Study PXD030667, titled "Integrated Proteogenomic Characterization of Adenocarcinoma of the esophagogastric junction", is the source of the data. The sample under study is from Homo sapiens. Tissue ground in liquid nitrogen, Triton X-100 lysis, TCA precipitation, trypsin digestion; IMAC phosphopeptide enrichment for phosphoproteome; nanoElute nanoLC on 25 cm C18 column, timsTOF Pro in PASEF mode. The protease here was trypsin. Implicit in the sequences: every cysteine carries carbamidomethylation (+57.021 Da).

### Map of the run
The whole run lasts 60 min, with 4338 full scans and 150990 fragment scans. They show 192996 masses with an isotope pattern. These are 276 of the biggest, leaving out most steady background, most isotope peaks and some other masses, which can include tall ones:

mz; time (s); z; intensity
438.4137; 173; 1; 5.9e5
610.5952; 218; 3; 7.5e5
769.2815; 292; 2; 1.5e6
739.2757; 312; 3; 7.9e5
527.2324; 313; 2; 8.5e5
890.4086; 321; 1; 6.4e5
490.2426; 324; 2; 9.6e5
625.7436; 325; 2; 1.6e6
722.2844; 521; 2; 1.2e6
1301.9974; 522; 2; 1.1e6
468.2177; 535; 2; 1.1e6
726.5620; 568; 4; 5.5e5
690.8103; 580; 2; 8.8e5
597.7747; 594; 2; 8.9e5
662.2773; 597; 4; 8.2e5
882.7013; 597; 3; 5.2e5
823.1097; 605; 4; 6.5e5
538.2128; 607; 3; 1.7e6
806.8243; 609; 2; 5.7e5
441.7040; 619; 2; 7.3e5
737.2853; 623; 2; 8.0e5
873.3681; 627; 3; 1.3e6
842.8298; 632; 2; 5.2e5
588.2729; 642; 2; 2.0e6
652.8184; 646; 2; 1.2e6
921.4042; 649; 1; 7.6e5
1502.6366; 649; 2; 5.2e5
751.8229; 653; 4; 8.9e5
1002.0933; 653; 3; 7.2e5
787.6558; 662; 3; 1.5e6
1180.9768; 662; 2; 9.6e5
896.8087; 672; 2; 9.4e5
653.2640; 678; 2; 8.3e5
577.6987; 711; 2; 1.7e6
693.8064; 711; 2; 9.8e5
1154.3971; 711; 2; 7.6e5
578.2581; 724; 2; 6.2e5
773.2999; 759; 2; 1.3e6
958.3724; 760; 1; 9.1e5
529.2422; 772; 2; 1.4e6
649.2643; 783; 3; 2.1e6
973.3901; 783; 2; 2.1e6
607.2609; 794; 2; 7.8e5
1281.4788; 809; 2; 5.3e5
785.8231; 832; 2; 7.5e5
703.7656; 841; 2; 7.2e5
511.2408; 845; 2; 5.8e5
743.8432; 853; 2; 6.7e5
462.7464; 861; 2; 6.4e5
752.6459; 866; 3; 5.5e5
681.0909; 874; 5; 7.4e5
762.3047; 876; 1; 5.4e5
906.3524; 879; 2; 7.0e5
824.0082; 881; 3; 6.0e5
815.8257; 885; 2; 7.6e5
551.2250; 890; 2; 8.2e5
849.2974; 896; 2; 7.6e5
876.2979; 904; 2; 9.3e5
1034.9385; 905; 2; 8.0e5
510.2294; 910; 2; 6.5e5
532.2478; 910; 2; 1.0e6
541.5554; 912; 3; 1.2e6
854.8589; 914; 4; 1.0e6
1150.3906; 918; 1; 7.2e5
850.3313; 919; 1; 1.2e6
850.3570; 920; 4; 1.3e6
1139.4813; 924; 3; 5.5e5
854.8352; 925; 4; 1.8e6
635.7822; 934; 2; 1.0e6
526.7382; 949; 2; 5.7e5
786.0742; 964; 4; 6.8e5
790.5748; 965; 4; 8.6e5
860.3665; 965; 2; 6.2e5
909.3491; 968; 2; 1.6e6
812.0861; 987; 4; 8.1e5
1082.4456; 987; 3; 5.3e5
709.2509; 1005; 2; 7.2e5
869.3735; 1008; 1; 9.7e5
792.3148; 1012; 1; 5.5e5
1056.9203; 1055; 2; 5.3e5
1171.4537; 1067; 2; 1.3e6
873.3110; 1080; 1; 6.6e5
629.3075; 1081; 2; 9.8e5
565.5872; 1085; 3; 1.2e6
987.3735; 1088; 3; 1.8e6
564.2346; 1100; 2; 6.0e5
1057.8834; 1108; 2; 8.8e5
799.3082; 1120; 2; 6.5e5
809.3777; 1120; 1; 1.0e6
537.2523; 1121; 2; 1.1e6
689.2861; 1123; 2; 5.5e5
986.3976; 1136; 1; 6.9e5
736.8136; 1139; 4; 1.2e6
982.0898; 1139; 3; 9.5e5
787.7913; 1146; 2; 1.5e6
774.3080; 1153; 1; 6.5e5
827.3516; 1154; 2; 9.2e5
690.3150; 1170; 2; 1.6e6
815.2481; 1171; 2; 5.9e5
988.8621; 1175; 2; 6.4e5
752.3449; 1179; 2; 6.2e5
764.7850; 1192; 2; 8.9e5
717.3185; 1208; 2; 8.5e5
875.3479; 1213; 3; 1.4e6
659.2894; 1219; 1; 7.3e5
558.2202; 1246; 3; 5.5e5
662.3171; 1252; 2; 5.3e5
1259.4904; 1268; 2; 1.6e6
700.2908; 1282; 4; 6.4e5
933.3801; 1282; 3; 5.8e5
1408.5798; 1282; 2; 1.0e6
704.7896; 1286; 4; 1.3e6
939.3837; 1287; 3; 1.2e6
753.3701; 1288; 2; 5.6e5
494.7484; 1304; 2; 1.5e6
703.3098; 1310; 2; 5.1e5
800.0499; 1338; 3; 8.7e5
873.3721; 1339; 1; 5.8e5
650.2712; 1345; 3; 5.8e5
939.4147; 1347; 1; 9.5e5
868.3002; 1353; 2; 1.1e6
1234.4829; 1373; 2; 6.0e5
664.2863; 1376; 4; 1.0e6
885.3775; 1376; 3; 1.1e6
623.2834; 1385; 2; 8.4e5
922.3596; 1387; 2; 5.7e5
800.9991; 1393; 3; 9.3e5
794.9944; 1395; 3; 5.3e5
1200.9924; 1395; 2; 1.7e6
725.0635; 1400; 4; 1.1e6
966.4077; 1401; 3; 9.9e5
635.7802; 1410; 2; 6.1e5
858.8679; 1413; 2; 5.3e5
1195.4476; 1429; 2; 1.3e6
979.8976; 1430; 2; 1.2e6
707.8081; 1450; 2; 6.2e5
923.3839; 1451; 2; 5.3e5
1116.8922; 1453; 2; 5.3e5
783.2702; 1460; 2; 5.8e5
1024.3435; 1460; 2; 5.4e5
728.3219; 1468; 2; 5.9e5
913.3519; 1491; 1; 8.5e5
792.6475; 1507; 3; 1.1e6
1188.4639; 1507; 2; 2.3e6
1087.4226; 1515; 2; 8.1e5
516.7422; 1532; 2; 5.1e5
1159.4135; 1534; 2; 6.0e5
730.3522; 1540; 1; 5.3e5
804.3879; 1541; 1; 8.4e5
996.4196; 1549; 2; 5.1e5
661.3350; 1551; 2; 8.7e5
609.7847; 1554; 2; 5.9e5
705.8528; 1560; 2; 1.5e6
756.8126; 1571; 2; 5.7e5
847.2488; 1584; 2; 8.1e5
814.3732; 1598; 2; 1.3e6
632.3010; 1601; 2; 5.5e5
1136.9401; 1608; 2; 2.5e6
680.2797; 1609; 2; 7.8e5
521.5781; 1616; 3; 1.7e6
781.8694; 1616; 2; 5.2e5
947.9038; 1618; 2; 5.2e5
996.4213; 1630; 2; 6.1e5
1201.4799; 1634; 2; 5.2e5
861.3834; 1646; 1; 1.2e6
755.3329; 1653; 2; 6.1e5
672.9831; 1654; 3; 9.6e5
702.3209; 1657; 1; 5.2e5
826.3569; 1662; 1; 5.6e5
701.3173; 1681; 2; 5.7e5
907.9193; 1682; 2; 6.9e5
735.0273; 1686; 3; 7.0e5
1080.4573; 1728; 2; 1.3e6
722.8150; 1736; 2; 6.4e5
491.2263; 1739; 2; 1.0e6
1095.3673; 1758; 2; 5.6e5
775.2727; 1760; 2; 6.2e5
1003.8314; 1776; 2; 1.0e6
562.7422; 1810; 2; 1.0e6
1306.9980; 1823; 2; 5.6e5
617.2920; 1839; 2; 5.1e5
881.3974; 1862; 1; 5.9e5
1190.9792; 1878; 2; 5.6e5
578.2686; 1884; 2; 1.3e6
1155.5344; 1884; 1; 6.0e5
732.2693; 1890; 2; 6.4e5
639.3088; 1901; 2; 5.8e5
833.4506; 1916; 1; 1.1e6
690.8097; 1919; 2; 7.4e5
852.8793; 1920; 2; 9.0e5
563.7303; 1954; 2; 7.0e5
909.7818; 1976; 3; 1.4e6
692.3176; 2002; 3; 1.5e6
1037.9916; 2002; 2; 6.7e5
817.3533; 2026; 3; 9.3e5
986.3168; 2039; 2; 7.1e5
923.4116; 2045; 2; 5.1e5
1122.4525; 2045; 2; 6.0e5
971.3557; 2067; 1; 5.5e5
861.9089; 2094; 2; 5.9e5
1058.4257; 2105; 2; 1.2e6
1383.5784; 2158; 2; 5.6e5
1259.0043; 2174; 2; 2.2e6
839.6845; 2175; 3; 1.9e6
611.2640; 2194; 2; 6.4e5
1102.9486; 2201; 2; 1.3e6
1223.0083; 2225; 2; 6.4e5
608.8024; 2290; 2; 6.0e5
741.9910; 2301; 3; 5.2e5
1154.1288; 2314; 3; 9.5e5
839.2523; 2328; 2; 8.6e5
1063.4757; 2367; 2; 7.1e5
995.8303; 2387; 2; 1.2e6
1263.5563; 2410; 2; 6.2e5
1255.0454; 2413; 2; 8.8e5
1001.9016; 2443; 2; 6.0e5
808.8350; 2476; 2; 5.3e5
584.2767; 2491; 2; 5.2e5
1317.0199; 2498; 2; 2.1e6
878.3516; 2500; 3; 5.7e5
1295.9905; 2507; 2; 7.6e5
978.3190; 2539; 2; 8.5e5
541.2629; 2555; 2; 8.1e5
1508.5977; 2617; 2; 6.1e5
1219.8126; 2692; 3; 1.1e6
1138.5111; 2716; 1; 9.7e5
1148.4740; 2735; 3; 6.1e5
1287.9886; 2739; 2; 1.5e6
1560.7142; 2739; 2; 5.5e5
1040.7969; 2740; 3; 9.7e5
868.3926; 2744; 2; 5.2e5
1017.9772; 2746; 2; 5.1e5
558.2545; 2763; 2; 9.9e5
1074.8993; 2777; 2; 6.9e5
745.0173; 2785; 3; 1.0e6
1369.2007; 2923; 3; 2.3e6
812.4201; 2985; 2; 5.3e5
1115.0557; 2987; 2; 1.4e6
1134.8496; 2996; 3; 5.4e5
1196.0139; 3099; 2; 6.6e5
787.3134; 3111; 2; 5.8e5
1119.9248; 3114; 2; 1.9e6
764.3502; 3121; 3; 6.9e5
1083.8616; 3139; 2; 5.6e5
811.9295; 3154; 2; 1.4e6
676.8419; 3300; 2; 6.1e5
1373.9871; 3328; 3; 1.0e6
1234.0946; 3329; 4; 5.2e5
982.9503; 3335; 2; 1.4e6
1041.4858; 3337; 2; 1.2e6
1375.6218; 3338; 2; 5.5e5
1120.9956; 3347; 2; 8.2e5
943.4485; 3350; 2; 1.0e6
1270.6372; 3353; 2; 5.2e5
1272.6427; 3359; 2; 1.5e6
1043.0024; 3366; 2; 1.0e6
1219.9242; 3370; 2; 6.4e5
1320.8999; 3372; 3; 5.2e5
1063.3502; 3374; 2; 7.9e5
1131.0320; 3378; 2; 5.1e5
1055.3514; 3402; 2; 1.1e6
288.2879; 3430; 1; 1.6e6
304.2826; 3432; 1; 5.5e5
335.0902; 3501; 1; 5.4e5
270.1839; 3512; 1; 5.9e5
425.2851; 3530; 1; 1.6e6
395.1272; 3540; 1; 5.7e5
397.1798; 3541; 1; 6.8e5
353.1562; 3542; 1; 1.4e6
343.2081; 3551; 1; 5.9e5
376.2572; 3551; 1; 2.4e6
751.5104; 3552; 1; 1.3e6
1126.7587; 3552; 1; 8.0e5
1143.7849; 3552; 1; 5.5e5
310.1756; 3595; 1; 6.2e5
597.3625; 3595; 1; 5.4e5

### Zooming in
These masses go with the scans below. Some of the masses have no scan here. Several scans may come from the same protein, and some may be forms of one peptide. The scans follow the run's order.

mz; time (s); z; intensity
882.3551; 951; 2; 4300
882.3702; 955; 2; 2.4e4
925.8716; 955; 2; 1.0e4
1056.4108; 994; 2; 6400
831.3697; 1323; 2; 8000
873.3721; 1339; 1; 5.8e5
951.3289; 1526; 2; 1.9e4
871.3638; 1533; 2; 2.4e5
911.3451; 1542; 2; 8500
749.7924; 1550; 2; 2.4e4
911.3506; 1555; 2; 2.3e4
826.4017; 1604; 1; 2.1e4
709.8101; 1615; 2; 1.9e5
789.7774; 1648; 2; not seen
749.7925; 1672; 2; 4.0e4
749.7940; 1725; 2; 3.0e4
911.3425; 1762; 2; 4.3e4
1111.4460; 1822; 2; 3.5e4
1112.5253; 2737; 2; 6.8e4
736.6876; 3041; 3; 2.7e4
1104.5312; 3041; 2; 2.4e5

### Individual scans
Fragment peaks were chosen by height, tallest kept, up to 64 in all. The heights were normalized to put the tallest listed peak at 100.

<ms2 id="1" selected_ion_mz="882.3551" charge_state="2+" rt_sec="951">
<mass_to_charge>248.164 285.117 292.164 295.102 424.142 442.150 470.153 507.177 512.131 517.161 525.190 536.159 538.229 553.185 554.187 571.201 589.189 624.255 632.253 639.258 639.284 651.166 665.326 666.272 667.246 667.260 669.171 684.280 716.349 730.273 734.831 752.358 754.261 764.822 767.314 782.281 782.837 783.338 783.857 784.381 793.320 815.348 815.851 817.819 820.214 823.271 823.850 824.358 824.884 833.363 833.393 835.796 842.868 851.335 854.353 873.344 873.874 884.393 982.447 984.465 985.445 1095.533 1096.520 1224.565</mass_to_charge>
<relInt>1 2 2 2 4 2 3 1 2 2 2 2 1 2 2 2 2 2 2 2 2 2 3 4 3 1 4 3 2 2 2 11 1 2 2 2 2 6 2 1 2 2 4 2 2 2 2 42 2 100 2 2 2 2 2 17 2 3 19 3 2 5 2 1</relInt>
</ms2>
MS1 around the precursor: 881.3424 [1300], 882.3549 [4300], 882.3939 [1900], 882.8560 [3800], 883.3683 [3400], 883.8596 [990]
Peaks accounted for:
* 665.326 = y5
* 752.358 = y6
* 982.447 = y8
* 1095.533 = y9
* 1224.565 = y10
* 817.819 = y13++
* 669.171 = b5
* 442.150 = b4-H3PO4
* 571.201 = b5-H3PO4
* 651.166 = b5-H2O
* 684.280 = b6-H3PO4
* 833.363 = precursor-H3PO4++
* 873.344 = precursor-H2O++
Interpretation: ES[Phospho]NEELTESCETKK
Confidence in the match: high
Source protein: Kininogen-1 (KNG1, P01042)

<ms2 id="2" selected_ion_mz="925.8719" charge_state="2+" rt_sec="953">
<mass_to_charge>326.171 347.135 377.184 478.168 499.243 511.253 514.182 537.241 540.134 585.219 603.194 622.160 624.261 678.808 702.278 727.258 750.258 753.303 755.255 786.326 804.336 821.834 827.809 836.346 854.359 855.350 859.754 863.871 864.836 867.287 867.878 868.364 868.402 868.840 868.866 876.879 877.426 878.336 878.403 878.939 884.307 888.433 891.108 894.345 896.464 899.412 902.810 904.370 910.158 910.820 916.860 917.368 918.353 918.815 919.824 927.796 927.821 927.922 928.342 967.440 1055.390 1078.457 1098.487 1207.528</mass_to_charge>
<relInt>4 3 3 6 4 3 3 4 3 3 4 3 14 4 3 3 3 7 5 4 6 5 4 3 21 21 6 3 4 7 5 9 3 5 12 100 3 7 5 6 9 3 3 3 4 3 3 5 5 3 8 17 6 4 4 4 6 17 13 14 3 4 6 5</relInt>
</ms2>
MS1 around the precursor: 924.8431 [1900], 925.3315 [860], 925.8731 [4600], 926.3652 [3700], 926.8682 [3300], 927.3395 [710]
Peaks accounted for:
* 537.241 = y4
* 624.261 = y5
* 753.303 = y6
* 854.359 = y7
* 967.440 = y8
* 755.255 = b6
* 884.307 = b7
* 836.346 = y7-H2O
* 1078.457 = y9-H2O
* 1207.528 = y10-H2O
* 786.326 = b7-H3PO4
* 867.287 = b7-NH3
* 899.412 = b8-H3PO4
* 876.879 = precursor-H3PO4++
* 916.860 = precursor-H2O++
* 917.368 = precursor-NH3++
* 540.134 = int. ES[Phospho]NE
Interpretation: SKES[Phospho]NEELTESCETK
Confidence in the match: moderate
Runners-up: S[Phospho]KESNEELTESCETK (very low)
Too few site-determining ions to place the modification firmly.
Source protein: Kininogen-1 (KNG1, P01042)

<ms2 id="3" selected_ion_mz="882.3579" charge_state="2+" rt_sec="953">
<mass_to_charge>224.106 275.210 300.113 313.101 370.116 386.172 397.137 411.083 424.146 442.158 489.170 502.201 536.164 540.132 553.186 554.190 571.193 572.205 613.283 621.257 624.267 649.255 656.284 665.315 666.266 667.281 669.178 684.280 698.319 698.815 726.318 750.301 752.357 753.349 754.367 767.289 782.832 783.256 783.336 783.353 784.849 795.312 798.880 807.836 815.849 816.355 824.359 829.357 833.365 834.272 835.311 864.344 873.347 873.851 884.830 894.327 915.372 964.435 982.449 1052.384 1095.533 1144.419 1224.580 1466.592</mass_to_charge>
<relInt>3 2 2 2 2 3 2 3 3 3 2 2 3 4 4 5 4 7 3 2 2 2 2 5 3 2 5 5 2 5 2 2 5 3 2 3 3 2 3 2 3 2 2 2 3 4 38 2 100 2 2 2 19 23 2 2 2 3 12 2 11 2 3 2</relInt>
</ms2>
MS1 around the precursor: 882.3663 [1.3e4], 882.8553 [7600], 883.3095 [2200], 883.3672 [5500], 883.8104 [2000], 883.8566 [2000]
Same precursor as scan 1 and at about the same time. The peaks in common include scan 1's b5, y6, y8, y9 and y10.
Peaks accounted for:
* 275.210 = y2
* 752.357 = y6
* 982.449 = y8
* 1095.533 = y9
* 1224.580 = y10
* 540.132 = b4
* 669.178 = b5
* 964.435 = y8-H2O
* 442.158 = b4-H3PO4
* 571.193 = b5-H3PO4
* 684.280 = b6-H3PO4
* 833.365 = precursor-H3PO4++
* 873.347 = precursor-H2O++
* 873.851 = precursor-NH3++
Interpretation: ES[Phospho]NEELTESCETKK
Confidence in the match: high
Source protein: Kininogen-1 (KNG1, P01042)

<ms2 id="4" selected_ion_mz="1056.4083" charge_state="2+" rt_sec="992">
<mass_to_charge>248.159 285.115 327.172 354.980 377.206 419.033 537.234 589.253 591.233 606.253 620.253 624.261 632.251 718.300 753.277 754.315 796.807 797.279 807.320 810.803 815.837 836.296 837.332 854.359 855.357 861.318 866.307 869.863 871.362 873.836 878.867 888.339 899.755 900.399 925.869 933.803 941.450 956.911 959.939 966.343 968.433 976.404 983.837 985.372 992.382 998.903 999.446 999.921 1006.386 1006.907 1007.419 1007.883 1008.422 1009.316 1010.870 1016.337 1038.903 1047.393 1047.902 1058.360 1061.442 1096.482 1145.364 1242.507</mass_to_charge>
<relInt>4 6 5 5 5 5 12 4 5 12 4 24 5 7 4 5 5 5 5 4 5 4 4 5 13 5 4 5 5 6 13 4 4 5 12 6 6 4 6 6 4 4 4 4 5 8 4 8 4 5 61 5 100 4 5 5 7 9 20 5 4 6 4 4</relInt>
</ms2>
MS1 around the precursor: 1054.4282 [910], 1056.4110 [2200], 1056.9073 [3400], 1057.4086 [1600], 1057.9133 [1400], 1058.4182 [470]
Peaks accounted for:
* 248.159 = y2
* 377.206 = y3
* 537.234 = y4
* 624.261 = y5
* 854.359 = y7
* 1096.482 = y9
* 925.869 = y15++
* 606.253 = b5
* 1016.337 = b8
* 1145.364 = b9
* 837.332 = y7-NH3
* 873.836 = y14-NH3++
* 956.911 = y16-H3PO4++
* 1007.419 = precursor-H3PO4++
* 1047.393 = precursor-H2O++
* 1047.902 = precursor-NH3++
Interpretation: TCSKES[Phospho]NEELTESCETK
Confidence in the match: very high
Source protein: Kininogen-1 (KNG1, P01042)

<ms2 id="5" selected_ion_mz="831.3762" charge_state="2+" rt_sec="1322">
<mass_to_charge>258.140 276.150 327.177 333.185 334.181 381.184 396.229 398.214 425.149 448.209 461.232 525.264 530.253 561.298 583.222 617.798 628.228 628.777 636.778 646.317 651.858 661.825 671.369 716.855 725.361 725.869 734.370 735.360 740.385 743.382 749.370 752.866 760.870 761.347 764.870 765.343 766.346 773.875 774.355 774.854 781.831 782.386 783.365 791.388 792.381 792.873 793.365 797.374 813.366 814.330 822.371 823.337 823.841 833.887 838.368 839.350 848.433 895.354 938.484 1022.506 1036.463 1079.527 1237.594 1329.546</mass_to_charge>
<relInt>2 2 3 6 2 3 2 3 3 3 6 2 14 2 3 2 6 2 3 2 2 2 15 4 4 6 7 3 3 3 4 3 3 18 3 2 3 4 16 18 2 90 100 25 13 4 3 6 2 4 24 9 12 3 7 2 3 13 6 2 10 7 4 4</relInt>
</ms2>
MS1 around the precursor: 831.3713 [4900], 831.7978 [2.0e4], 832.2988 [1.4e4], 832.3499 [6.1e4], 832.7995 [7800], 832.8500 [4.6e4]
Peaks accounted for:
* 333.185 = y3
* 448.209 = y4
* 561.298 = y5
* 749.370 = y7
* 848.433 = y8
* 1022.506 = y10
* 1079.527 = y11
* 1237.594 = y13
* 425.149 = b3
* 583.222 = b5
* 1329.546 = b13
* 327.177 = b3-H3PO4
* 398.214 = b4-H3PO4
* 895.354 = b9-H2O
* 782.386 = precursor-H3PO4++
* 822.371 = precursor-H2O++
Interpretation: S[Phospho]RTASGSSVTSLDGTR
Confidence in the match: moderate
Runners-up: SRT[Phospho]ASGSSVTSLDGTR (very low)
Too few site-determining ions to place the modification firmly.
Source protein: Protein NDRG1 (NDRG1, Q92597)

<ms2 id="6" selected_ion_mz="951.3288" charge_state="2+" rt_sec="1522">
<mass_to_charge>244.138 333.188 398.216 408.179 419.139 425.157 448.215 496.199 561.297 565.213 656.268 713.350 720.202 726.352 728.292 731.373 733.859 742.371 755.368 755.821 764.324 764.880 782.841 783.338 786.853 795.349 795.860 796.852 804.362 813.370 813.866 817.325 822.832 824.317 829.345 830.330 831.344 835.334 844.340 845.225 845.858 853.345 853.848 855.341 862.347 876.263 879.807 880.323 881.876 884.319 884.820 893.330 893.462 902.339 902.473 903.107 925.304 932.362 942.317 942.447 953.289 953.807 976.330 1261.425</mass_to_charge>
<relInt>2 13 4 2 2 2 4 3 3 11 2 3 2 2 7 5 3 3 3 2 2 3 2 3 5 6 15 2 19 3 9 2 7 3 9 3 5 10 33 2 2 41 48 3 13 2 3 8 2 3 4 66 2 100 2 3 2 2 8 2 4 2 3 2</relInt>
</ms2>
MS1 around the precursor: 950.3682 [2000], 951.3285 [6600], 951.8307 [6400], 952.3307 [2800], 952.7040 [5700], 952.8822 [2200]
Peaks accounted for:
* 333.188 = y3
* 448.215 = y4
* 561.297 = y5
* 728.292 = y6
* 829.345 = y7
* 425.157 = b3
* 496.199 = b4
* 720.202 = b6
* 731.373 = y7-H3PO4
* 398.216 = b4-H3PO4
* 565.213 = b5-H3PO4
* 876.263 = b8-H3PO4
* 902.339 = precursor-H3PO4++
* 942.317 = precursor-H2O++
Interpretation: S[Phospho]RTAS[Phospho]GSS[Phospho]VTS[Phospho]LDGTR
Confidence in the match: very low
Runners-up: S[Phospho]RTAS[Phospho]GS[Phospho]SVTS[Phospho]LDGTR (very low); SRT[Phospho]AS[Phospho]GSS[Phospho]VTS[Phospho]LDGTR (very low); SRT[Phospho]AS[Phospho]GS[Phospho]SVTS[Phospho]LDGTR (very low)
Too few site-determining ions to place the modification firmly.
Source protein: Protein NDRG1 (NDRG1, Q92597), if the peptide is right

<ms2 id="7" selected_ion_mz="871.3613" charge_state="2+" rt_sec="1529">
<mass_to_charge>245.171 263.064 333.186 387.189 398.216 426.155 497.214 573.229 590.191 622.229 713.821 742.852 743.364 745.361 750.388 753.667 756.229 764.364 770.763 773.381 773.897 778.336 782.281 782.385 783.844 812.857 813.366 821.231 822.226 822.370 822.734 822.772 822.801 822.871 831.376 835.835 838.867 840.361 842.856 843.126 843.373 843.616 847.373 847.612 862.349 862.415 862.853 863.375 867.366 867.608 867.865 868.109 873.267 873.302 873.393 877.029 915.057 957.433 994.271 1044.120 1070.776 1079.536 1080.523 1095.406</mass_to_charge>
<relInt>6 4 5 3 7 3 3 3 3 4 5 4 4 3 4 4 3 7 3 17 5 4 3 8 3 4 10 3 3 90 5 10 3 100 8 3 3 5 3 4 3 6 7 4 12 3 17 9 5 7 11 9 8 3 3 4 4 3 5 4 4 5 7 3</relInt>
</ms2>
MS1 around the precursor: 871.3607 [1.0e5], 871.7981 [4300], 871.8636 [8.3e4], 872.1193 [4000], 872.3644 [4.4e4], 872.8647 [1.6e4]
Peaks accounted for:
* 333.186 = y3
* 1079.536 = y11
* 398.216 = b4-H3PO4
* 622.229 = b6-H3PO4
* 822.370 = precursor-H3PO4++
* 862.349 = precursor-H2O++
* 862.853 = precursor-NH3++
* 387.189 = int. LDGT
Interpretation: S[Phospho]RTAS[Phospho]GSSVTSLDGTR
Confidence in the match: low
Runners-up: SRT[Phospho]AS[Phospho]GSSVTSLDGTR (very low); S[Phospho]RTASGSSVTS[Phospho]LDGTR (very low)
Too few site-determining ions to place the modification firmly.
Source protein: Protein NDRG1 (NDRG1, Q92597), if the peptide is right

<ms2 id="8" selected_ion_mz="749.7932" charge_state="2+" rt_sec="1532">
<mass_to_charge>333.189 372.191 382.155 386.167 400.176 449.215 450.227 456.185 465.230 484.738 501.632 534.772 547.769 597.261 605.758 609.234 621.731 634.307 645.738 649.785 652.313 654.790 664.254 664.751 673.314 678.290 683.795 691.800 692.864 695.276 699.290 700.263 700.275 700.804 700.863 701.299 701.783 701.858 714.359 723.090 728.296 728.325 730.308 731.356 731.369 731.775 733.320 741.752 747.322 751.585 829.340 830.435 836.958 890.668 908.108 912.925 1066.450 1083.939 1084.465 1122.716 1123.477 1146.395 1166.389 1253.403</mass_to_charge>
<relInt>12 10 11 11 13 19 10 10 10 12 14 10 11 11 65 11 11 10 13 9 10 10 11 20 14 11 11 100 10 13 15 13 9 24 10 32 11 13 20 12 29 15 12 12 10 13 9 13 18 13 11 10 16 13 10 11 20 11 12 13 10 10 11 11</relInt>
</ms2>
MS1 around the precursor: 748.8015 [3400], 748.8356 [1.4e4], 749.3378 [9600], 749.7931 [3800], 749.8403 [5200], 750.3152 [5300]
Peaks accounted for:
* 333.189 = y3
* 728.296 = y6
* 829.340 = y7
* 1166.389 = b11
* 731.369 = y7-H3PO4
* 830.435 = y8-H3PO4
* 1084.465 = y10-H3PO4
* 386.167 = b5-H3PO4
* 673.314 = b8-H3PO4
* 700.804 = precursor-H3PO4++
* 701.299 = precursor-H3PO4++ isotope
Interpretation: TASGS[Phospho]SVTS[Phospho]LDGTR
Confidence in the match: low
Runners-up: TASGSS[Phospho]VTS[Phospho]LDGTR (very low); T[Phospho]ASGSSVTS[Phospho]LDGTR (very low)
Too few site-determining ions to place the modification firmly.
Source protein: Protein NDRG1 (NDRG1, Q92597), if the peptide is right

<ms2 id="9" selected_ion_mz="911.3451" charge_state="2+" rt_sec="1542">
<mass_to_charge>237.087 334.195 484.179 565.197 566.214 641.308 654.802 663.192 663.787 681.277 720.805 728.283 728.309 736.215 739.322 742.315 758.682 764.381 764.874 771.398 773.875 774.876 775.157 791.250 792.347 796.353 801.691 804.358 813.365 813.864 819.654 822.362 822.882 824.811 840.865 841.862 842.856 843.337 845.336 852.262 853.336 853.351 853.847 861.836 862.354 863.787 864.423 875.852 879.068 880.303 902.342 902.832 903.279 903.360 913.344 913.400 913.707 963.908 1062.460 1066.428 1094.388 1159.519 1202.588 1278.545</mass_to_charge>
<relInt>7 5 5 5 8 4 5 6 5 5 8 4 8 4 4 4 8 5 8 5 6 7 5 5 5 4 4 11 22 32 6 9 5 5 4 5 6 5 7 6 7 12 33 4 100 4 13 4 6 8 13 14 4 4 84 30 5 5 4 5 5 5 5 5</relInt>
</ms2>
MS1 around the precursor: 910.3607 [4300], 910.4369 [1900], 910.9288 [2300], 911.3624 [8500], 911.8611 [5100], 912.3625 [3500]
Peaks accounted for: -
Interpretation: unassigned

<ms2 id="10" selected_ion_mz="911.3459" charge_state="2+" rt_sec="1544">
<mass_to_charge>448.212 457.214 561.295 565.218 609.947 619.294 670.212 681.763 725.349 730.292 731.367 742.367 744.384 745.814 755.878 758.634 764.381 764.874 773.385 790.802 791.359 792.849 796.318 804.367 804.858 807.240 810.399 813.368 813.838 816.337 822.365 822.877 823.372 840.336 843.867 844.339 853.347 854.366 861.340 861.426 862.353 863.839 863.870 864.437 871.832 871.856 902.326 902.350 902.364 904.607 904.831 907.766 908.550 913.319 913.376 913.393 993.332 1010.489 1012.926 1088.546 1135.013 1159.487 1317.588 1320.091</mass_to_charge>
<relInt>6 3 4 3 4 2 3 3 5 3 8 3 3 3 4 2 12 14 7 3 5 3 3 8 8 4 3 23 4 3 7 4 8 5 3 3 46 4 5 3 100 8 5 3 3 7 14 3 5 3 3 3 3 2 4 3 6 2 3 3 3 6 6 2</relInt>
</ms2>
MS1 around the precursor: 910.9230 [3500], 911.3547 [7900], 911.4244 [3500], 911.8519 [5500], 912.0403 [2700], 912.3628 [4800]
Peaks accounted for:
* 448.212 = y4
* 561.295 = y5
* 1159.487 = y11
* 807.240 = b7
* 993.332 = b9
* 731.367 = y7-H3PO4
* 862.353 = precursor-H3PO4++
* 902.326 = precursor-H2O++
Interpretation: S[Phospho]RTAS[Phospho]GSSVTS[Phospho]LDGTR
Confidence in the match: very low
Runners-up: S[Phospho]RT[Phospho]ASGSSVTS[Phospho]LDGTR (very low); S[Phospho]RTAS[Phospho]GSSVT[Phospho]SLDGTR (very low); SRT[Phospho]AS[Phospho]GSSVTS[Phospho]LDGTR (very low)
Too few site-determining ions to place the modification firmly.
Source protein: Protein NDRG1 (NDRG1, Q92597), if the peptide is right

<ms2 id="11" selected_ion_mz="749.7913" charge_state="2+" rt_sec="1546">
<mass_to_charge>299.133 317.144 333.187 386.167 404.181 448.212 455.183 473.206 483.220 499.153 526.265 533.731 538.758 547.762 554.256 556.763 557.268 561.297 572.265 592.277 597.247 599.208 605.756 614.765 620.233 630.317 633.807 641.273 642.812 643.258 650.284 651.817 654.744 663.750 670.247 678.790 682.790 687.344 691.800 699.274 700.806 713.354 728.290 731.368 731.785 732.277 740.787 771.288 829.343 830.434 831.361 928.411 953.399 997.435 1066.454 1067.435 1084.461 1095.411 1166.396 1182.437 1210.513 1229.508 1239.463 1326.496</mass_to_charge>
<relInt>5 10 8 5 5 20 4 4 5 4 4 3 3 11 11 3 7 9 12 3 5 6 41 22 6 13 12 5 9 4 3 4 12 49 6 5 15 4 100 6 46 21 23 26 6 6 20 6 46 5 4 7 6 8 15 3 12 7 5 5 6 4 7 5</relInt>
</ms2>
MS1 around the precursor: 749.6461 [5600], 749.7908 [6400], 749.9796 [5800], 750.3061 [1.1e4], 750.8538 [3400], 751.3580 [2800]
Peaks accounted for:
* 333.187 = y3
* 448.212 = y4
* 561.297 = y5
* 728.290 = y6
* 829.343 = y7
* 928.411 = y8
* 1095.411 = y9
* 1182.437 = y10
* 1239.463 = y11
* 620.233 = y11++
* 1326.496 = y12
* 663.750 = y12++
* 699.274 = y13++
* 317.144 = b4
* 404.181 = b5
* 670.247 = b7
* 771.288 = b8
* 1166.396 = b11
* 630.317 = y6-H3PO4
* 731.368 = y7-H3PO4
* 830.434 = y8-H3PO4
* 997.435 = y9-H3PO4
* 1084.461 = y10-H3PO4
* 614.765 = y12-H3PO4++
* 654.744 = y12-H2O++
* 650.284 = y13-H3PO4++
* 299.133 = b4-H2O
* 386.167 = b5-H2O
* 572.265 = b7-H3PO4
* 953.399 = b10-H3PO4
* 700.806 = precursor-H3PO4++
* 740.787 = precursor-H2O++
Interpretation: TASGSS[Phospho]VTS[Phospho]LDGTR
Confidence in the match: very high
Source protein: Protein NDRG1 (NDRG1, Q92597)

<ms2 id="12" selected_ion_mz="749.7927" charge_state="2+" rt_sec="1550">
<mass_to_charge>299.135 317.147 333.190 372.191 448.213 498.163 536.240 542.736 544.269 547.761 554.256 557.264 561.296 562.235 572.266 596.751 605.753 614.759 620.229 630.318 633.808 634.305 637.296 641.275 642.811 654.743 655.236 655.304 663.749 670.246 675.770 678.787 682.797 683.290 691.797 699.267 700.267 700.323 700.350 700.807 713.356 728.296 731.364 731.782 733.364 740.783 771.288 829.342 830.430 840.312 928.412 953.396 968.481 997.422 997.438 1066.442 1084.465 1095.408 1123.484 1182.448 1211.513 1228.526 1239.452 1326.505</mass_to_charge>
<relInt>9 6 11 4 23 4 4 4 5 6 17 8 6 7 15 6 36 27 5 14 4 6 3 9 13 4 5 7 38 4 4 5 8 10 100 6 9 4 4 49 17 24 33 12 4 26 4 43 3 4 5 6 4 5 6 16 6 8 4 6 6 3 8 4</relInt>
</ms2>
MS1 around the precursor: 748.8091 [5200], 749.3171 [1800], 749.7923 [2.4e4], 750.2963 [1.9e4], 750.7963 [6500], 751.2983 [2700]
Same precursor as scan 11 and at about the same time. The peaks in common include that scan's y8, y9, y10, y11, y11++, y12, y12++ and y13++.
Peaks accounted for:
* 333.190 = y3
* 448.213 = y4
* 561.296 = y5
* 728.296 = y6
* 829.342 = y7
* 928.412 = y8
* 1095.408 = y9
* 1182.448 = y10
* 1239.452 = y11
* 620.229 = y11++
* 1326.505 = y12
* 663.749 = y12++
* 699.267 = y13++
* 317.147 = b4
* 670.246 = b7
* 771.288 = b8
* 544.269 = y5-NH3
* 630.318 = y6-H3PO4
* 731.364 = y7-H3PO4
* 830.430 = y8-H3PO4
* 997.438 = y9-H3PO4
* 1084.465 = y10-H3PO4
* 542.736 = y10-H3PO4++
* 1228.526 = y12-H3PO4
* 614.759 = y12-H3PO4++
* 654.743 = y12-H2O++
* 655.236 = y12-NH3++
* 299.135 = b4-H2O
* 572.266 = b7-H3PO4
* 840.312 = b9-H3PO4
* 953.396 = b10-H3PO4
* 700.807 = precursor-H3PO4++
* 740.783 = precursor-H2O++
Interpretation: TASGSS[Phospho]VTS[Phospho]LDGTR
Confidence in the match: very high
Source protein: Protein NDRG1 (NDRG1, Q92597)

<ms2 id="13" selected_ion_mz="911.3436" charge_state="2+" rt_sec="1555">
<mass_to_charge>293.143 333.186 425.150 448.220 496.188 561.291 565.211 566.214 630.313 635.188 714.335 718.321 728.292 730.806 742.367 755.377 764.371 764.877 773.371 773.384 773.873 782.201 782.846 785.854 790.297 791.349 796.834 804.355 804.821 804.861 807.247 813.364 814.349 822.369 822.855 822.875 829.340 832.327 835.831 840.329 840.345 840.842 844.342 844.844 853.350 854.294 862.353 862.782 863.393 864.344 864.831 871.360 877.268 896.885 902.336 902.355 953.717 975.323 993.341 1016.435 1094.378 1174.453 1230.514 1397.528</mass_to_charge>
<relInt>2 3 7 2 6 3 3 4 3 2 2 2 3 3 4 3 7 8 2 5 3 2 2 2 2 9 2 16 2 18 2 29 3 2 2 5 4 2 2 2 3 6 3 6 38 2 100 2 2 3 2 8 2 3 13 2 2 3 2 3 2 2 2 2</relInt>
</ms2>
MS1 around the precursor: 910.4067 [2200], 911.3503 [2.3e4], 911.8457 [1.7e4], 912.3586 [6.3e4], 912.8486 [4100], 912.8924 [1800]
Compared with scan 12, this peptide measures about 323.10 Da heavier. Shared peaks include scan 12's y3, y4, y5, y6 and y7. Shifted by that mass: scan 12's b7 to 993.341 (b9 here), b8 to 1094.378 (b10 here).
Peaks accounted for:
* 333.186 = y3
* 448.220 = y4
* 561.291 = y5
* 728.292 = y6
* 829.340 = y7
* 1397.528 = y13
* 425.150 = b3
* 496.188 = b4
* 807.247 = b7
* 993.341 = b9
* 1094.378 = b10
* 630.313 = y6-H3PO4
* 565.211 = b5-H3PO4
* 975.323 = b9-H2O
* 862.353 = precursor-H3PO4++
* 902.336 = precursor-H2O++
Interpretation: S[Phospho]RTAS[Phospho]GSSVTS[Phospho]LDGTR
Confidence in the match: low
Runners-up: SRT[Phospho]AS[Phospho]GSSVTS[Phospho]LDGTR (very low); S[Phospho]RTASGS[Phospho]SVTS[Phospho]LDGTR (very low)
Too few site-determining ions to place the modification firmly.
Source protein: Protein NDRG1 (NDRG1, Q92597), if the peptide is right

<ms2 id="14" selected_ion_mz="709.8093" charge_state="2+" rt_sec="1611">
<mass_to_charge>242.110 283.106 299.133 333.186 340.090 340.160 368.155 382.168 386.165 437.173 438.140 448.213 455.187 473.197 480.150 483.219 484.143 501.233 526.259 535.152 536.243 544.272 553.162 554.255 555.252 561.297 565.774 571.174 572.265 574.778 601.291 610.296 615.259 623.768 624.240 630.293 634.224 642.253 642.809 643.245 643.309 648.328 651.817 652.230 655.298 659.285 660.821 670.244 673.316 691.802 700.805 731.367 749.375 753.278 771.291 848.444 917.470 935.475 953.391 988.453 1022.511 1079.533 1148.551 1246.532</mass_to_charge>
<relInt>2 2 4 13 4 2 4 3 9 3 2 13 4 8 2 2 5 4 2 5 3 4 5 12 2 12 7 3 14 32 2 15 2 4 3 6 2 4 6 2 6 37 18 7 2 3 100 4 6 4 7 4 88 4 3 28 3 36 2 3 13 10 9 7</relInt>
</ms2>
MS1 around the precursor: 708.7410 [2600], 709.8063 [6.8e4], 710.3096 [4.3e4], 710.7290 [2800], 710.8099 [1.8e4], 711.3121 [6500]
Compared with scan 11, this peptide measures about 79.96 Da lighter. Shared peaks include scan 11's b7, b8, y3, y4 and y5. Shifted by that mass, divided by the ion's charge: scan 11's y6 to 648.328, y7 to 749.375, y8 to 848.444, y12 to 1246.532, y12++ to 623.768.
Peaks accounted for:
* 333.186 = y3
* 448.213 = y4
* 561.297 = y5
* 648.328 = y6
* 749.375 = y7
* 848.444 = y8
* 935.475 = y9
* 1022.511 = y10
* 1079.533 = y11
* 1246.532 = y12
* 623.768 = y12++
* 659.285 = y13++
* 340.090 = b3
* 484.143 = b5
* 571.174 = b6
* 670.244 = b7
* 771.291 = b8
* 544.272 = y5-NH3
* 731.367 = y7-H2O
* 917.470 = y9-H2O
* 1148.551 = y12-H3PO4
* 574.778 = y12-H3PO4++
* 615.259 = y12-NH3++
* 610.296 = y13-H3PO4++
* 242.110 = b3-H3PO4
* 299.133 = b4-H3PO4
* 386.165 = b5-H3PO4
* 473.197 = b6-H3PO4
* 553.162 = b6-H2O
* 572.265 = b7-H3PO4
* 652.230 = b7-H2O
* 673.316 = b8-H3PO4
* 753.278 = b8-H2O
* 953.391 = b10-H2O
* 988.453 = b11-H3PO4
* 660.821 = precursor-H3PO4++
* 700.805 = precursor-H2O++
Interpretation: TAS[Phospho]GSSVTSLDGTR
Confidence in the match: very high
Source protein: Protein NDRG1 (NDRG1, Q92597)

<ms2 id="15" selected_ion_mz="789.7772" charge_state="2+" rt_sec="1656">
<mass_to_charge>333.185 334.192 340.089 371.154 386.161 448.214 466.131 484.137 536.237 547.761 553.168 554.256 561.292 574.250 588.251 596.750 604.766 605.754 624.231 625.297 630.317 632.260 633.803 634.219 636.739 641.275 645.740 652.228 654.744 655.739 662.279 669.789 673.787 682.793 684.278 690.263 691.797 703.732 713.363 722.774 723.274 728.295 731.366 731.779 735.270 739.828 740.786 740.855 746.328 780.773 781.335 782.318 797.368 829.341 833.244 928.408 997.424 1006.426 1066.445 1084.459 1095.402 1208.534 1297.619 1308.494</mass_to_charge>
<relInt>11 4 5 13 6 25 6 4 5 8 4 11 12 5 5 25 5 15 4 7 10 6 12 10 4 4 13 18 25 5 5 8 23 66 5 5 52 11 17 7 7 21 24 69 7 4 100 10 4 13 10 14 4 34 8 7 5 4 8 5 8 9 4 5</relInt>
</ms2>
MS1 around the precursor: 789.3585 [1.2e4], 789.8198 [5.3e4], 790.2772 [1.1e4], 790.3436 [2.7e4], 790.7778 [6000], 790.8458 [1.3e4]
Against scan 12, the neutral mass is about 79.97 Da heavier. Recurring here: that scan's y3, y4, y5, y6, y7, y8 and y9. Moved by the same mass, divided by the ion's charge: scan 12's y12++ to 703.732.
Peaks accounted for:
* 333.185 = y3
* 448.214 = y4
* 561.292 = y5
* 728.295 = y6
* 829.341 = y7
* 928.408 = y8
* 1095.402 = y9
* 703.732 = y12++
* 340.089 = b3
* 484.137 = b5
* 630.317 = y6-H3PO4
* 731.366 = y7-H3PO4
* 997.424 = y9-H3PO4
* 1084.459 = y10-H3PO4
* 1308.494 = y12-H3PO4
* 654.744 = y12-H3PO4++
* 690.263 = y13-H3PO4++
* 386.161 = b5-H3PO4
* 466.131 = b5-H2O
* 553.168 = b6-H3PO4
* 652.228 = b7-H3PO4
* 833.244 = b8-H2O
* 740.786 = precursor-H3PO4++
* 780.773 = precursor-H2O++
Interpretation: TAS[Phospho]GSS[Phospho]VTS[Phospho]LDGTR
Confidence in the match: high
Source protein: Protein NDRG1 (NDRG1, Q92597)

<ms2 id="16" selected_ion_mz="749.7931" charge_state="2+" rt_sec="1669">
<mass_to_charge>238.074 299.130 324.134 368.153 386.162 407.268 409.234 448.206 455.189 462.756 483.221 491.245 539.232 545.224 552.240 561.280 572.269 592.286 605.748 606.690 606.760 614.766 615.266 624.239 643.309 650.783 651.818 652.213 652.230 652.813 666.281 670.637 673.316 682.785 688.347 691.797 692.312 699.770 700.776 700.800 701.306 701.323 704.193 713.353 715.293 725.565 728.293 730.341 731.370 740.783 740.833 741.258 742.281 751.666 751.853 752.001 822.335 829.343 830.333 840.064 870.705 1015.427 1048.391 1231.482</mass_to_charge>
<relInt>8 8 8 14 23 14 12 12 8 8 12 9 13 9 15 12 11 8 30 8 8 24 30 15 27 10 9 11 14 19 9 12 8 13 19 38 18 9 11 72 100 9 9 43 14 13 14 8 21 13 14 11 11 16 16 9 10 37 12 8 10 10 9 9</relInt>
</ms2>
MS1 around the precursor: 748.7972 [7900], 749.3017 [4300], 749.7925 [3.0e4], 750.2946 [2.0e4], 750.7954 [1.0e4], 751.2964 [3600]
Peaks accounted for:
* 448.206 = y4
* 728.293 = y6
* 829.343 = y7
* 1015.427 = y9
* 731.370 = y7-H3PO4
* 614.766 = y12-H3PO4++
* 299.130 = b4-H2O
* 386.162 = b5-H3PO4
* 572.269 = b7-H3PO4
* 652.230 = b7-H2O
* 673.316 = b8-H3PO4
* 700.800 = precursor-H3PO4++
* 740.783 = precursor-H2O++
* 615.266 = y12-H3PO4++ isotope
* 701.306 = precursor-H3PO4++ isotope
Interpretation: TASGS[Phospho]SVTS[Phospho]LDGTR
Confidence in the match: very low
Runners-up: TAS[Phospho]GSSVTS[Phospho]LDGTR (very low); TASGS[Phospho]SVTSLDGT[Phospho]R (very low); TASGSS[Phospho]VTS[Phospho]LDGTR (very low)
Too few site-determining ions to place the modification firmly.
Source protein: Protein NDRG1 (NDRG1, Q92597), if the peptide is right

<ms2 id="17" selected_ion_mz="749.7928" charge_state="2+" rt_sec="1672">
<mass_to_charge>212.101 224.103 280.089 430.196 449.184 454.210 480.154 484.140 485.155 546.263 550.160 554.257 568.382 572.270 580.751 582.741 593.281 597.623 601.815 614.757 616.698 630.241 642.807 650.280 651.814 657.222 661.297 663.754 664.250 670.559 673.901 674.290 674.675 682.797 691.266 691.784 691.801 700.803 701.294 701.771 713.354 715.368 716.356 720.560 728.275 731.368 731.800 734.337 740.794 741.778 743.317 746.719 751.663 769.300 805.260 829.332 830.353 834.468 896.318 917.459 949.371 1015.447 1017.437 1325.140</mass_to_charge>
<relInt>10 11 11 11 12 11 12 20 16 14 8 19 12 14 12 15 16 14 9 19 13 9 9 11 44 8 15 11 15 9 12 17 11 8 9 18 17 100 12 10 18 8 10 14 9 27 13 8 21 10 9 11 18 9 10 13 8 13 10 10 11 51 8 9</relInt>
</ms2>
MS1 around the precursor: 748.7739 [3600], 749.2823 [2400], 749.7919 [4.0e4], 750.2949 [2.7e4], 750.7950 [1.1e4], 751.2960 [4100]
Peaks accounted for:
* 829.332 = y7
* 1015.447 = y9
* 663.754 = y12++
* 484.140 = b5
* 430.196 = y4-H3PO4
* 731.368 = y7-H3PO4
* 917.459 = y9-H3PO4
* 614.757 = y12-H3PO4++
* 650.280 = y13-H3PO4++
* 572.270 = b7-H3PO4
* 700.803 = precursor-H3PO4++
* 740.794 = precursor-H2O++
* 664.250 = y12++ isotope
Interpretation: TAS[Phospho]GSSVTSLDGT[Phospho]R
Confidence in the match: very low
Runners-up: TASGS[Phospho]SVTSLDGT[Phospho]R (very low); TAS[Phospho]GSSVTS[Phospho]LDGTR (very low); TASGS[Phospho]SVTS[Phospho]LDGTR (very low)
Too few site-determining ions to place the modification firmly.
Source protein: Protein NDRG1 (NDRG1, Q92597), if the peptide is right

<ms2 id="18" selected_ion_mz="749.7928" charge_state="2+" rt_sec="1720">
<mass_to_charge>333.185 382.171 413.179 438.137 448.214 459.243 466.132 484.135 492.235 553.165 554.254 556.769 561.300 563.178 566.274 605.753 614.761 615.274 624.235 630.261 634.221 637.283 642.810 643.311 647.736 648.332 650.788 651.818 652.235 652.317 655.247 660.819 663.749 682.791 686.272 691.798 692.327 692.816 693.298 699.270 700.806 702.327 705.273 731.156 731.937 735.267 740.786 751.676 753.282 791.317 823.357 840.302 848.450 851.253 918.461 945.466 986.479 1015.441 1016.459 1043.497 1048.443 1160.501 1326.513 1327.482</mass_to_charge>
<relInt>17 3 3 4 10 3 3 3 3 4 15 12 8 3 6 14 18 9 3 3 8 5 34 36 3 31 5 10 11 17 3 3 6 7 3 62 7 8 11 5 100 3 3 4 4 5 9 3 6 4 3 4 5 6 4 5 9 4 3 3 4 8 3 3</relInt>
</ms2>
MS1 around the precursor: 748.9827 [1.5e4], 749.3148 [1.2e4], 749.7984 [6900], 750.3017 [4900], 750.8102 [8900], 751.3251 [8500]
Same precursor as scan 12, but 3 min later. A modification may sit on another residue here, which would move the fragments between the two sites. Shared peaks include that scan's y3, y4, y5, y12, y12++ and y13++.
Peaks accounted for:
* 333.185 = y3
* 448.214 = y4
* 561.300 = y5
* 648.332 = y6
* 848.450 = y8
* 1015.441 = y9
* 1326.513 = y12
* 663.749 = y12++
* 699.270 = y13++
* 484.135 = b5
* 851.253 = b8
* 459.243 = y9-H3PO4++
* 614.761 = y12-H3PO4++
* 655.247 = y12-NH3++
* 466.132 = b5-H2O
* 553.165 = b6-H3PO4
* 652.235 = b7-H3PO4
* 753.282 = b8-H3PO4
* 840.302 = b9-H3PO4
* 700.806 = precursor-H3PO4++
* 740.786 = precursor-H2O++
Interpretation: TAS[Phospho]GSS[Phospho]VTSLDGTR
Confidence in the match: moderate
Runners-up: TASGS[Phospho]S[Phospho]VTSLDGTR (very low)
Too few site-determining ions to place the modification firmly.
Source protein: Protein NDRG1 (NDRG1, Q92597)

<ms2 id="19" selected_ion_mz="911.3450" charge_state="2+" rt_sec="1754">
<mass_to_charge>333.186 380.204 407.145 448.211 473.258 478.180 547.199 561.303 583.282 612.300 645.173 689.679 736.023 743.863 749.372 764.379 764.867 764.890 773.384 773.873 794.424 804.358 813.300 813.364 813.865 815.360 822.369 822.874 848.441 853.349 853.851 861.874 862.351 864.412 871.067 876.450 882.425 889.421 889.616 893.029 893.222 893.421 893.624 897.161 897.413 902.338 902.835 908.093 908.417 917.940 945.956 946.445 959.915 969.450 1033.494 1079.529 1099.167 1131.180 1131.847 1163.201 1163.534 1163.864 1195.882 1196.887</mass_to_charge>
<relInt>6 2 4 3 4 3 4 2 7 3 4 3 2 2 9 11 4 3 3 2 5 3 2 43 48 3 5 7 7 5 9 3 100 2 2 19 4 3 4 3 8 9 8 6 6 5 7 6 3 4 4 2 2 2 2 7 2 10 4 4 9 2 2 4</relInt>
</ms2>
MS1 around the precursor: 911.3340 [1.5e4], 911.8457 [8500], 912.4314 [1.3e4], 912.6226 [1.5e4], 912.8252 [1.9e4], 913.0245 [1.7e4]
Compared with scan 14, this peptide measures about 403.07 Da heavier. The peaks in common include scan 14's y3, y4, y7, y8 and y11.
Peaks accounted for:
* 333.186 = y3
* 448.211 = y4
* 749.372 = y7
* 848.441 = y8
* 1079.529 = y11
* 407.145 = b3-H3PO4
* 478.180 = b4-H3PO4
* 645.173 = b5-H3PO4
* 862.351 = precursor-H3PO4++
* 902.338 = precursor-H2O++
* 902.835 = precursor-H2O++ isotope
Interpretation: S[Phospho]RT[Phospho]AS[Phospho]GSSVTSLDGTR
Confidence in the match: high
Source protein: Protein NDRG1 (NDRG1, Q92597)

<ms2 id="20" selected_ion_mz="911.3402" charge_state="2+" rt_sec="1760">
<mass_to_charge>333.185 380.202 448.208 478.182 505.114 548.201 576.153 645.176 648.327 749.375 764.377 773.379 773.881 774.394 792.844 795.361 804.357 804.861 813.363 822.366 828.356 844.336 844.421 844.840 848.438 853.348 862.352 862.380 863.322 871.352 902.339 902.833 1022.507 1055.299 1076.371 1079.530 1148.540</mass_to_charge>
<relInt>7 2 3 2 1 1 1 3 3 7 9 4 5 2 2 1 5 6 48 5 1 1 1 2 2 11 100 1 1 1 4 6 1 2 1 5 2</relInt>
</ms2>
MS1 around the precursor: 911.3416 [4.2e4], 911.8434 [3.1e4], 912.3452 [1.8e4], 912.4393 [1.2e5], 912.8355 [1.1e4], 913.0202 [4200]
Same precursor as scan 19 and at about the same time. Recurring here: scan 19's y3, y4, y7, y8 and y11.
Peaks accounted for:
* 333.185 = y3
* 448.208 = y4
* 648.327 = y6
* 749.375 = y7
* 848.438 = y8
* 1022.507 = y10
* 1079.530 = y11
* 505.114 = b3
* 576.153 = b4
* 1148.540 = y12-H3PO4
* 478.182 = b4-H3PO4
* 645.176 = b5-H3PO4
* 1055.299 = b9-H2O
* 1076.371 = b10-H3PO4
* 862.352 = precursor-H3PO4++
* 902.339 = precursor-H2O++
* 902.833 = precursor-NH3++
Interpretation: S[Phospho]RT[Phospho]AS[Phospho]GSSVTSLDGTR
Confidence in the match: high
Source protein: Protein NDRG1 (NDRG1, Q92597)

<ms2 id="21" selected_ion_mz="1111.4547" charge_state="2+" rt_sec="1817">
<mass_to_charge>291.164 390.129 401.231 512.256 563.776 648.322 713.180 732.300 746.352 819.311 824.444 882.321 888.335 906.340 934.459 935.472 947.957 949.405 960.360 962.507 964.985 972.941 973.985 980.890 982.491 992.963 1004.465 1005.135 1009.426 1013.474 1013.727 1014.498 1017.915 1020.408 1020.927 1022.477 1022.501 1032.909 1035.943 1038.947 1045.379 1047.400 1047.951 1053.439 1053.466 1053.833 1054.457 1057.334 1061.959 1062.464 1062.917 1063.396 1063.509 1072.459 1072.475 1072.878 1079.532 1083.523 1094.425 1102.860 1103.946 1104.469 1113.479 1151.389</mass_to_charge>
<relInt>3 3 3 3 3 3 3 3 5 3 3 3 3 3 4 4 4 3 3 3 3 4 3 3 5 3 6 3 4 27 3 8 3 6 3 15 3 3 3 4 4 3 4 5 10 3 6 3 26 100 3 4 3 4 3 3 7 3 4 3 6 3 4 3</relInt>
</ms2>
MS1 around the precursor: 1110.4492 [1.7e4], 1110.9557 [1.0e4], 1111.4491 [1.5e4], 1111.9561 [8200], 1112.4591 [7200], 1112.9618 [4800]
Relative to scan 20, the neutral mass is about 400.23 Da heavier. The peaks in common include scan 20's y6, y10 and y11.
Peaks accounted for:
* 648.322 = y6
* 935.472 = y9
* 1022.501 = y10
* 1079.532 = y11
* 401.231 = b3
* 819.311 = y15-NH3++
* 980.890 = y17-NH3++
* 888.335 = b6-NH3
* 1045.379 = b8-H3PO4
* 1062.464 = precursor-H3PO4++
Interpretation: LMRS[Phospho]RT[Phospho]AS[Phospho]GSSVTSLDGTR
Confidence in the match: moderate
Source protein: Protein NDRG1 (NDRG1, Q92597), if the peptide is right

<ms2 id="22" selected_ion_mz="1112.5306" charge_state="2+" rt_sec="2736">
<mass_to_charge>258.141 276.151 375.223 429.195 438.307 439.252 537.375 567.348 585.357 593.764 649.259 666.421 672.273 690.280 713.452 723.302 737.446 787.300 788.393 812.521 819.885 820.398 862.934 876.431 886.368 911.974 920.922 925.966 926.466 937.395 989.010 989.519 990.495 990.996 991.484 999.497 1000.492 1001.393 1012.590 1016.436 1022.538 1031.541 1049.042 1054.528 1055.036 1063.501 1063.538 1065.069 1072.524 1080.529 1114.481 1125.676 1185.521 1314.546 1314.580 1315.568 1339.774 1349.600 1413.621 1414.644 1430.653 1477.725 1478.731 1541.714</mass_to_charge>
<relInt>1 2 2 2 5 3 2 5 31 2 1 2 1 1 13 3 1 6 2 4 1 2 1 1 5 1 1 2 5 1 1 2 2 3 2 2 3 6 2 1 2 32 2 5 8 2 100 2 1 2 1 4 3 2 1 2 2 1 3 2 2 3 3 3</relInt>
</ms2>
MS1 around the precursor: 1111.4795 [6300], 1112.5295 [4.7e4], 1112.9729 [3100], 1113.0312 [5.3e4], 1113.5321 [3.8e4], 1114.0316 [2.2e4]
Peaks accounted for:
* 276.151 = y2
* 375.223 = y3
* 585.357 = y5
* 713.452 = y6
* 812.521 = y7
* 1012.590 = y9
* 1125.676 = y10
* 1339.774 = y12
* 258.141 = y2-H2O
* 567.348 = y5-H2O
* 999.497 = y17-NH3++
* 672.273 = b5-H3PO4
* 787.300 = b6-H3PO4
* 886.368 = b7-H3PO4
* 1001.393 = b8-H3PO4
* 1114.481 = b9-H3PO4
* 1185.521 = b10-H3PO4
* 1314.580 = b11-H3PO4
* 1413.621 = b12-H3PO4
* 1541.714 = b13-H3PO4
* 819.885 = b14-H3PO4++
* 876.431 = b15-H3PO4++
* 925.966 = b16-H3PO4++
* 990.495 = b17-H3PO4++
* 1063.538 = precursor-H3PO4++
* 1080.529 = precursor-CH4SO++
* 429.195 = int. DLAE
* 438.307 = int. VKPL
* 439.252 = int. PLVE
* 990.996 = b17-H3PO4++ isotope
Interpretation: [Acetyl]-S[Phospho]REM[Oxidation]QDVDLAEVKPLVEK
Confidence in the match: very high
Source protein: Protein NDRG1 (NDRG1, Q92597)

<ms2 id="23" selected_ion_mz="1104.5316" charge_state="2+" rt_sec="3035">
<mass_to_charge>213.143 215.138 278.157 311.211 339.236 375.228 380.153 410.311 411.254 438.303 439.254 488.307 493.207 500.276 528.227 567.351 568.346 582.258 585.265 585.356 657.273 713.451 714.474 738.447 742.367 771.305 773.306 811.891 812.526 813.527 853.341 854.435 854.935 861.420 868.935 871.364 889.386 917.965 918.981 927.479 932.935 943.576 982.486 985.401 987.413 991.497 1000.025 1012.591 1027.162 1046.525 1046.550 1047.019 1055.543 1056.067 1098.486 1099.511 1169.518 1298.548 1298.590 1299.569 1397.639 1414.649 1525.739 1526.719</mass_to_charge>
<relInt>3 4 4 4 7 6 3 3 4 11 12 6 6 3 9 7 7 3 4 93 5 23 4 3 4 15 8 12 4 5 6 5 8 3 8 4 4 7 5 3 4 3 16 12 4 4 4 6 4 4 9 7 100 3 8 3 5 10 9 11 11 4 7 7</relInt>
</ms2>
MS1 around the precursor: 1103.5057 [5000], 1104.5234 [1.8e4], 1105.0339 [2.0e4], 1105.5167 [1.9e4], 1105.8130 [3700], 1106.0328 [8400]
Relative to scan 22, the neutral mass is about 16.00 Da lighter. The peaks in common include scan 22's y3, y5, y6, y7 and y9.
Peaks accounted for:
* 375.228 = y3
* 488.307 = y4
* 585.356 = y5
* 713.451 = y6
* 812.526 = y7
* 1012.591 = y9
* 1000.025 = y17++
* 567.351 = y5-H2O
* 991.497 = y17-NH3++
* 528.227 = b4-H3PO4
* 771.305 = b6-H3PO4
* 985.401 = b8-H3PO4
* 1098.486 = b9-H3PO4
* 1169.518 = b10-H3PO4
* 585.265 = b10-H3PO4++
* 1298.548 = b11-H3PO4
* 1397.639 = b12-H3PO4
* 1525.739 = b13-H3PO4
* 811.891 = b14-H3PO4++
* 917.965 = b16-H3PO4++
* 982.486 = b17-H3PO4++
* 1055.543 = precursor-H3PO4++
* 339.236 = int. KPL
* 438.303 = int. VKPL
* 439.254 = int. PLVE
Interpretation: [Acetyl]-S[Phospho]REMQDVDLAEVKPLVEK
Confidence in the match: very high
Source protein: Protein NDRG1 (NDRG1, Q92597)

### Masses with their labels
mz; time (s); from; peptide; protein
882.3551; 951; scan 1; ES[Phospho]NEELTESCETKK; KNG1
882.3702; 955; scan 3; ES[Phospho]NEELTESCETKK; KNG1
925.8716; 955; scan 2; SKES[Phospho]NEELTESCETK (site uncertain); KNG1
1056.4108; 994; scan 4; TCSKES[Phospho]NEELTESCETK; KNG1
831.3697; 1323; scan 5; S[Phospho]RTASGSSVTSLDGTR (site uncertain); NDRG1
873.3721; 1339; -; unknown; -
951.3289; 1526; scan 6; S[Phospho]RTAS[Phospho]GSS[Phospho]VTS[Phospho]LDGTR (only a guess); NDRG1, if the peptide is right
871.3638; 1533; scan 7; S[Phospho]RTAS[Phospho]GSSVTSLDGTR (uncertain); NDRG1, if the peptide is right
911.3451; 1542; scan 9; unknown; -
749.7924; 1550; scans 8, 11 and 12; TASGSS[Phospho]VTS[Phospho]LDGTR; NDRG1
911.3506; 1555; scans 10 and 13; S[Phospho]RTAS[Phospho]GSSVTS[Phospho]LDGTR (uncertain); NDRG1, if the peptide is right
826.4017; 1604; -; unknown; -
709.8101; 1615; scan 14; TAS[Phospho]GSSVTSLDGTR; NDRG1
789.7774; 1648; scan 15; TAS[Phospho]GSS[Phospho]VTS[Phospho]LDGTR; NDRG1
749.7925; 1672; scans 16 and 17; TASGS[Phospho]SVTS[Phospho]LDGTR (only a guess); NDRG1, if the peptide is right
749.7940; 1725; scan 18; TAS[Phospho]GSS[Phospho]VTSLDGTR (site uncertain); NDRG1
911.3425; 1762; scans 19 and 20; S[Phospho]RT[Phospho]AS[Phospho]GSSVTSLDGTR; NDRG1
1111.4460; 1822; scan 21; LMRS[Phospho]RT[Phospho]AS[Phospho]GSSVTSLDGTR (uncertain); NDRG1, if the peptide is right
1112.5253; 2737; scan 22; [Acetyl]-S[Phospho]REM[Oxidation]QDVDLAEVKPLVEK; NDRG1
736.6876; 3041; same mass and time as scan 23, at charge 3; [Acetyl]-S[Phospho]REMQDVDLAEVKPLVEK; NDRG1
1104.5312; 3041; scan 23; [Acetyl]-S[Phospho]REMQDVDLAEVKPLVEK; NDRG1

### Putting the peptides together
- Scans 1, 2, 3 and 4: 3 peptides of Kininogen-1 (KNG1, P01042). These scans cover residues 327-344 of its 644 residues.
- Scans 5, 11, 12, 14, 15, 18, 19, 20, 22 and 23: 3 peptides of Protein NDRG1 (NDRG1, Q92597). These scans cover residues 2-19 and 326-341 of its 394 residues. Scans 6, 7, 8, 10, 13, 16, 17 and 21 may belong here too.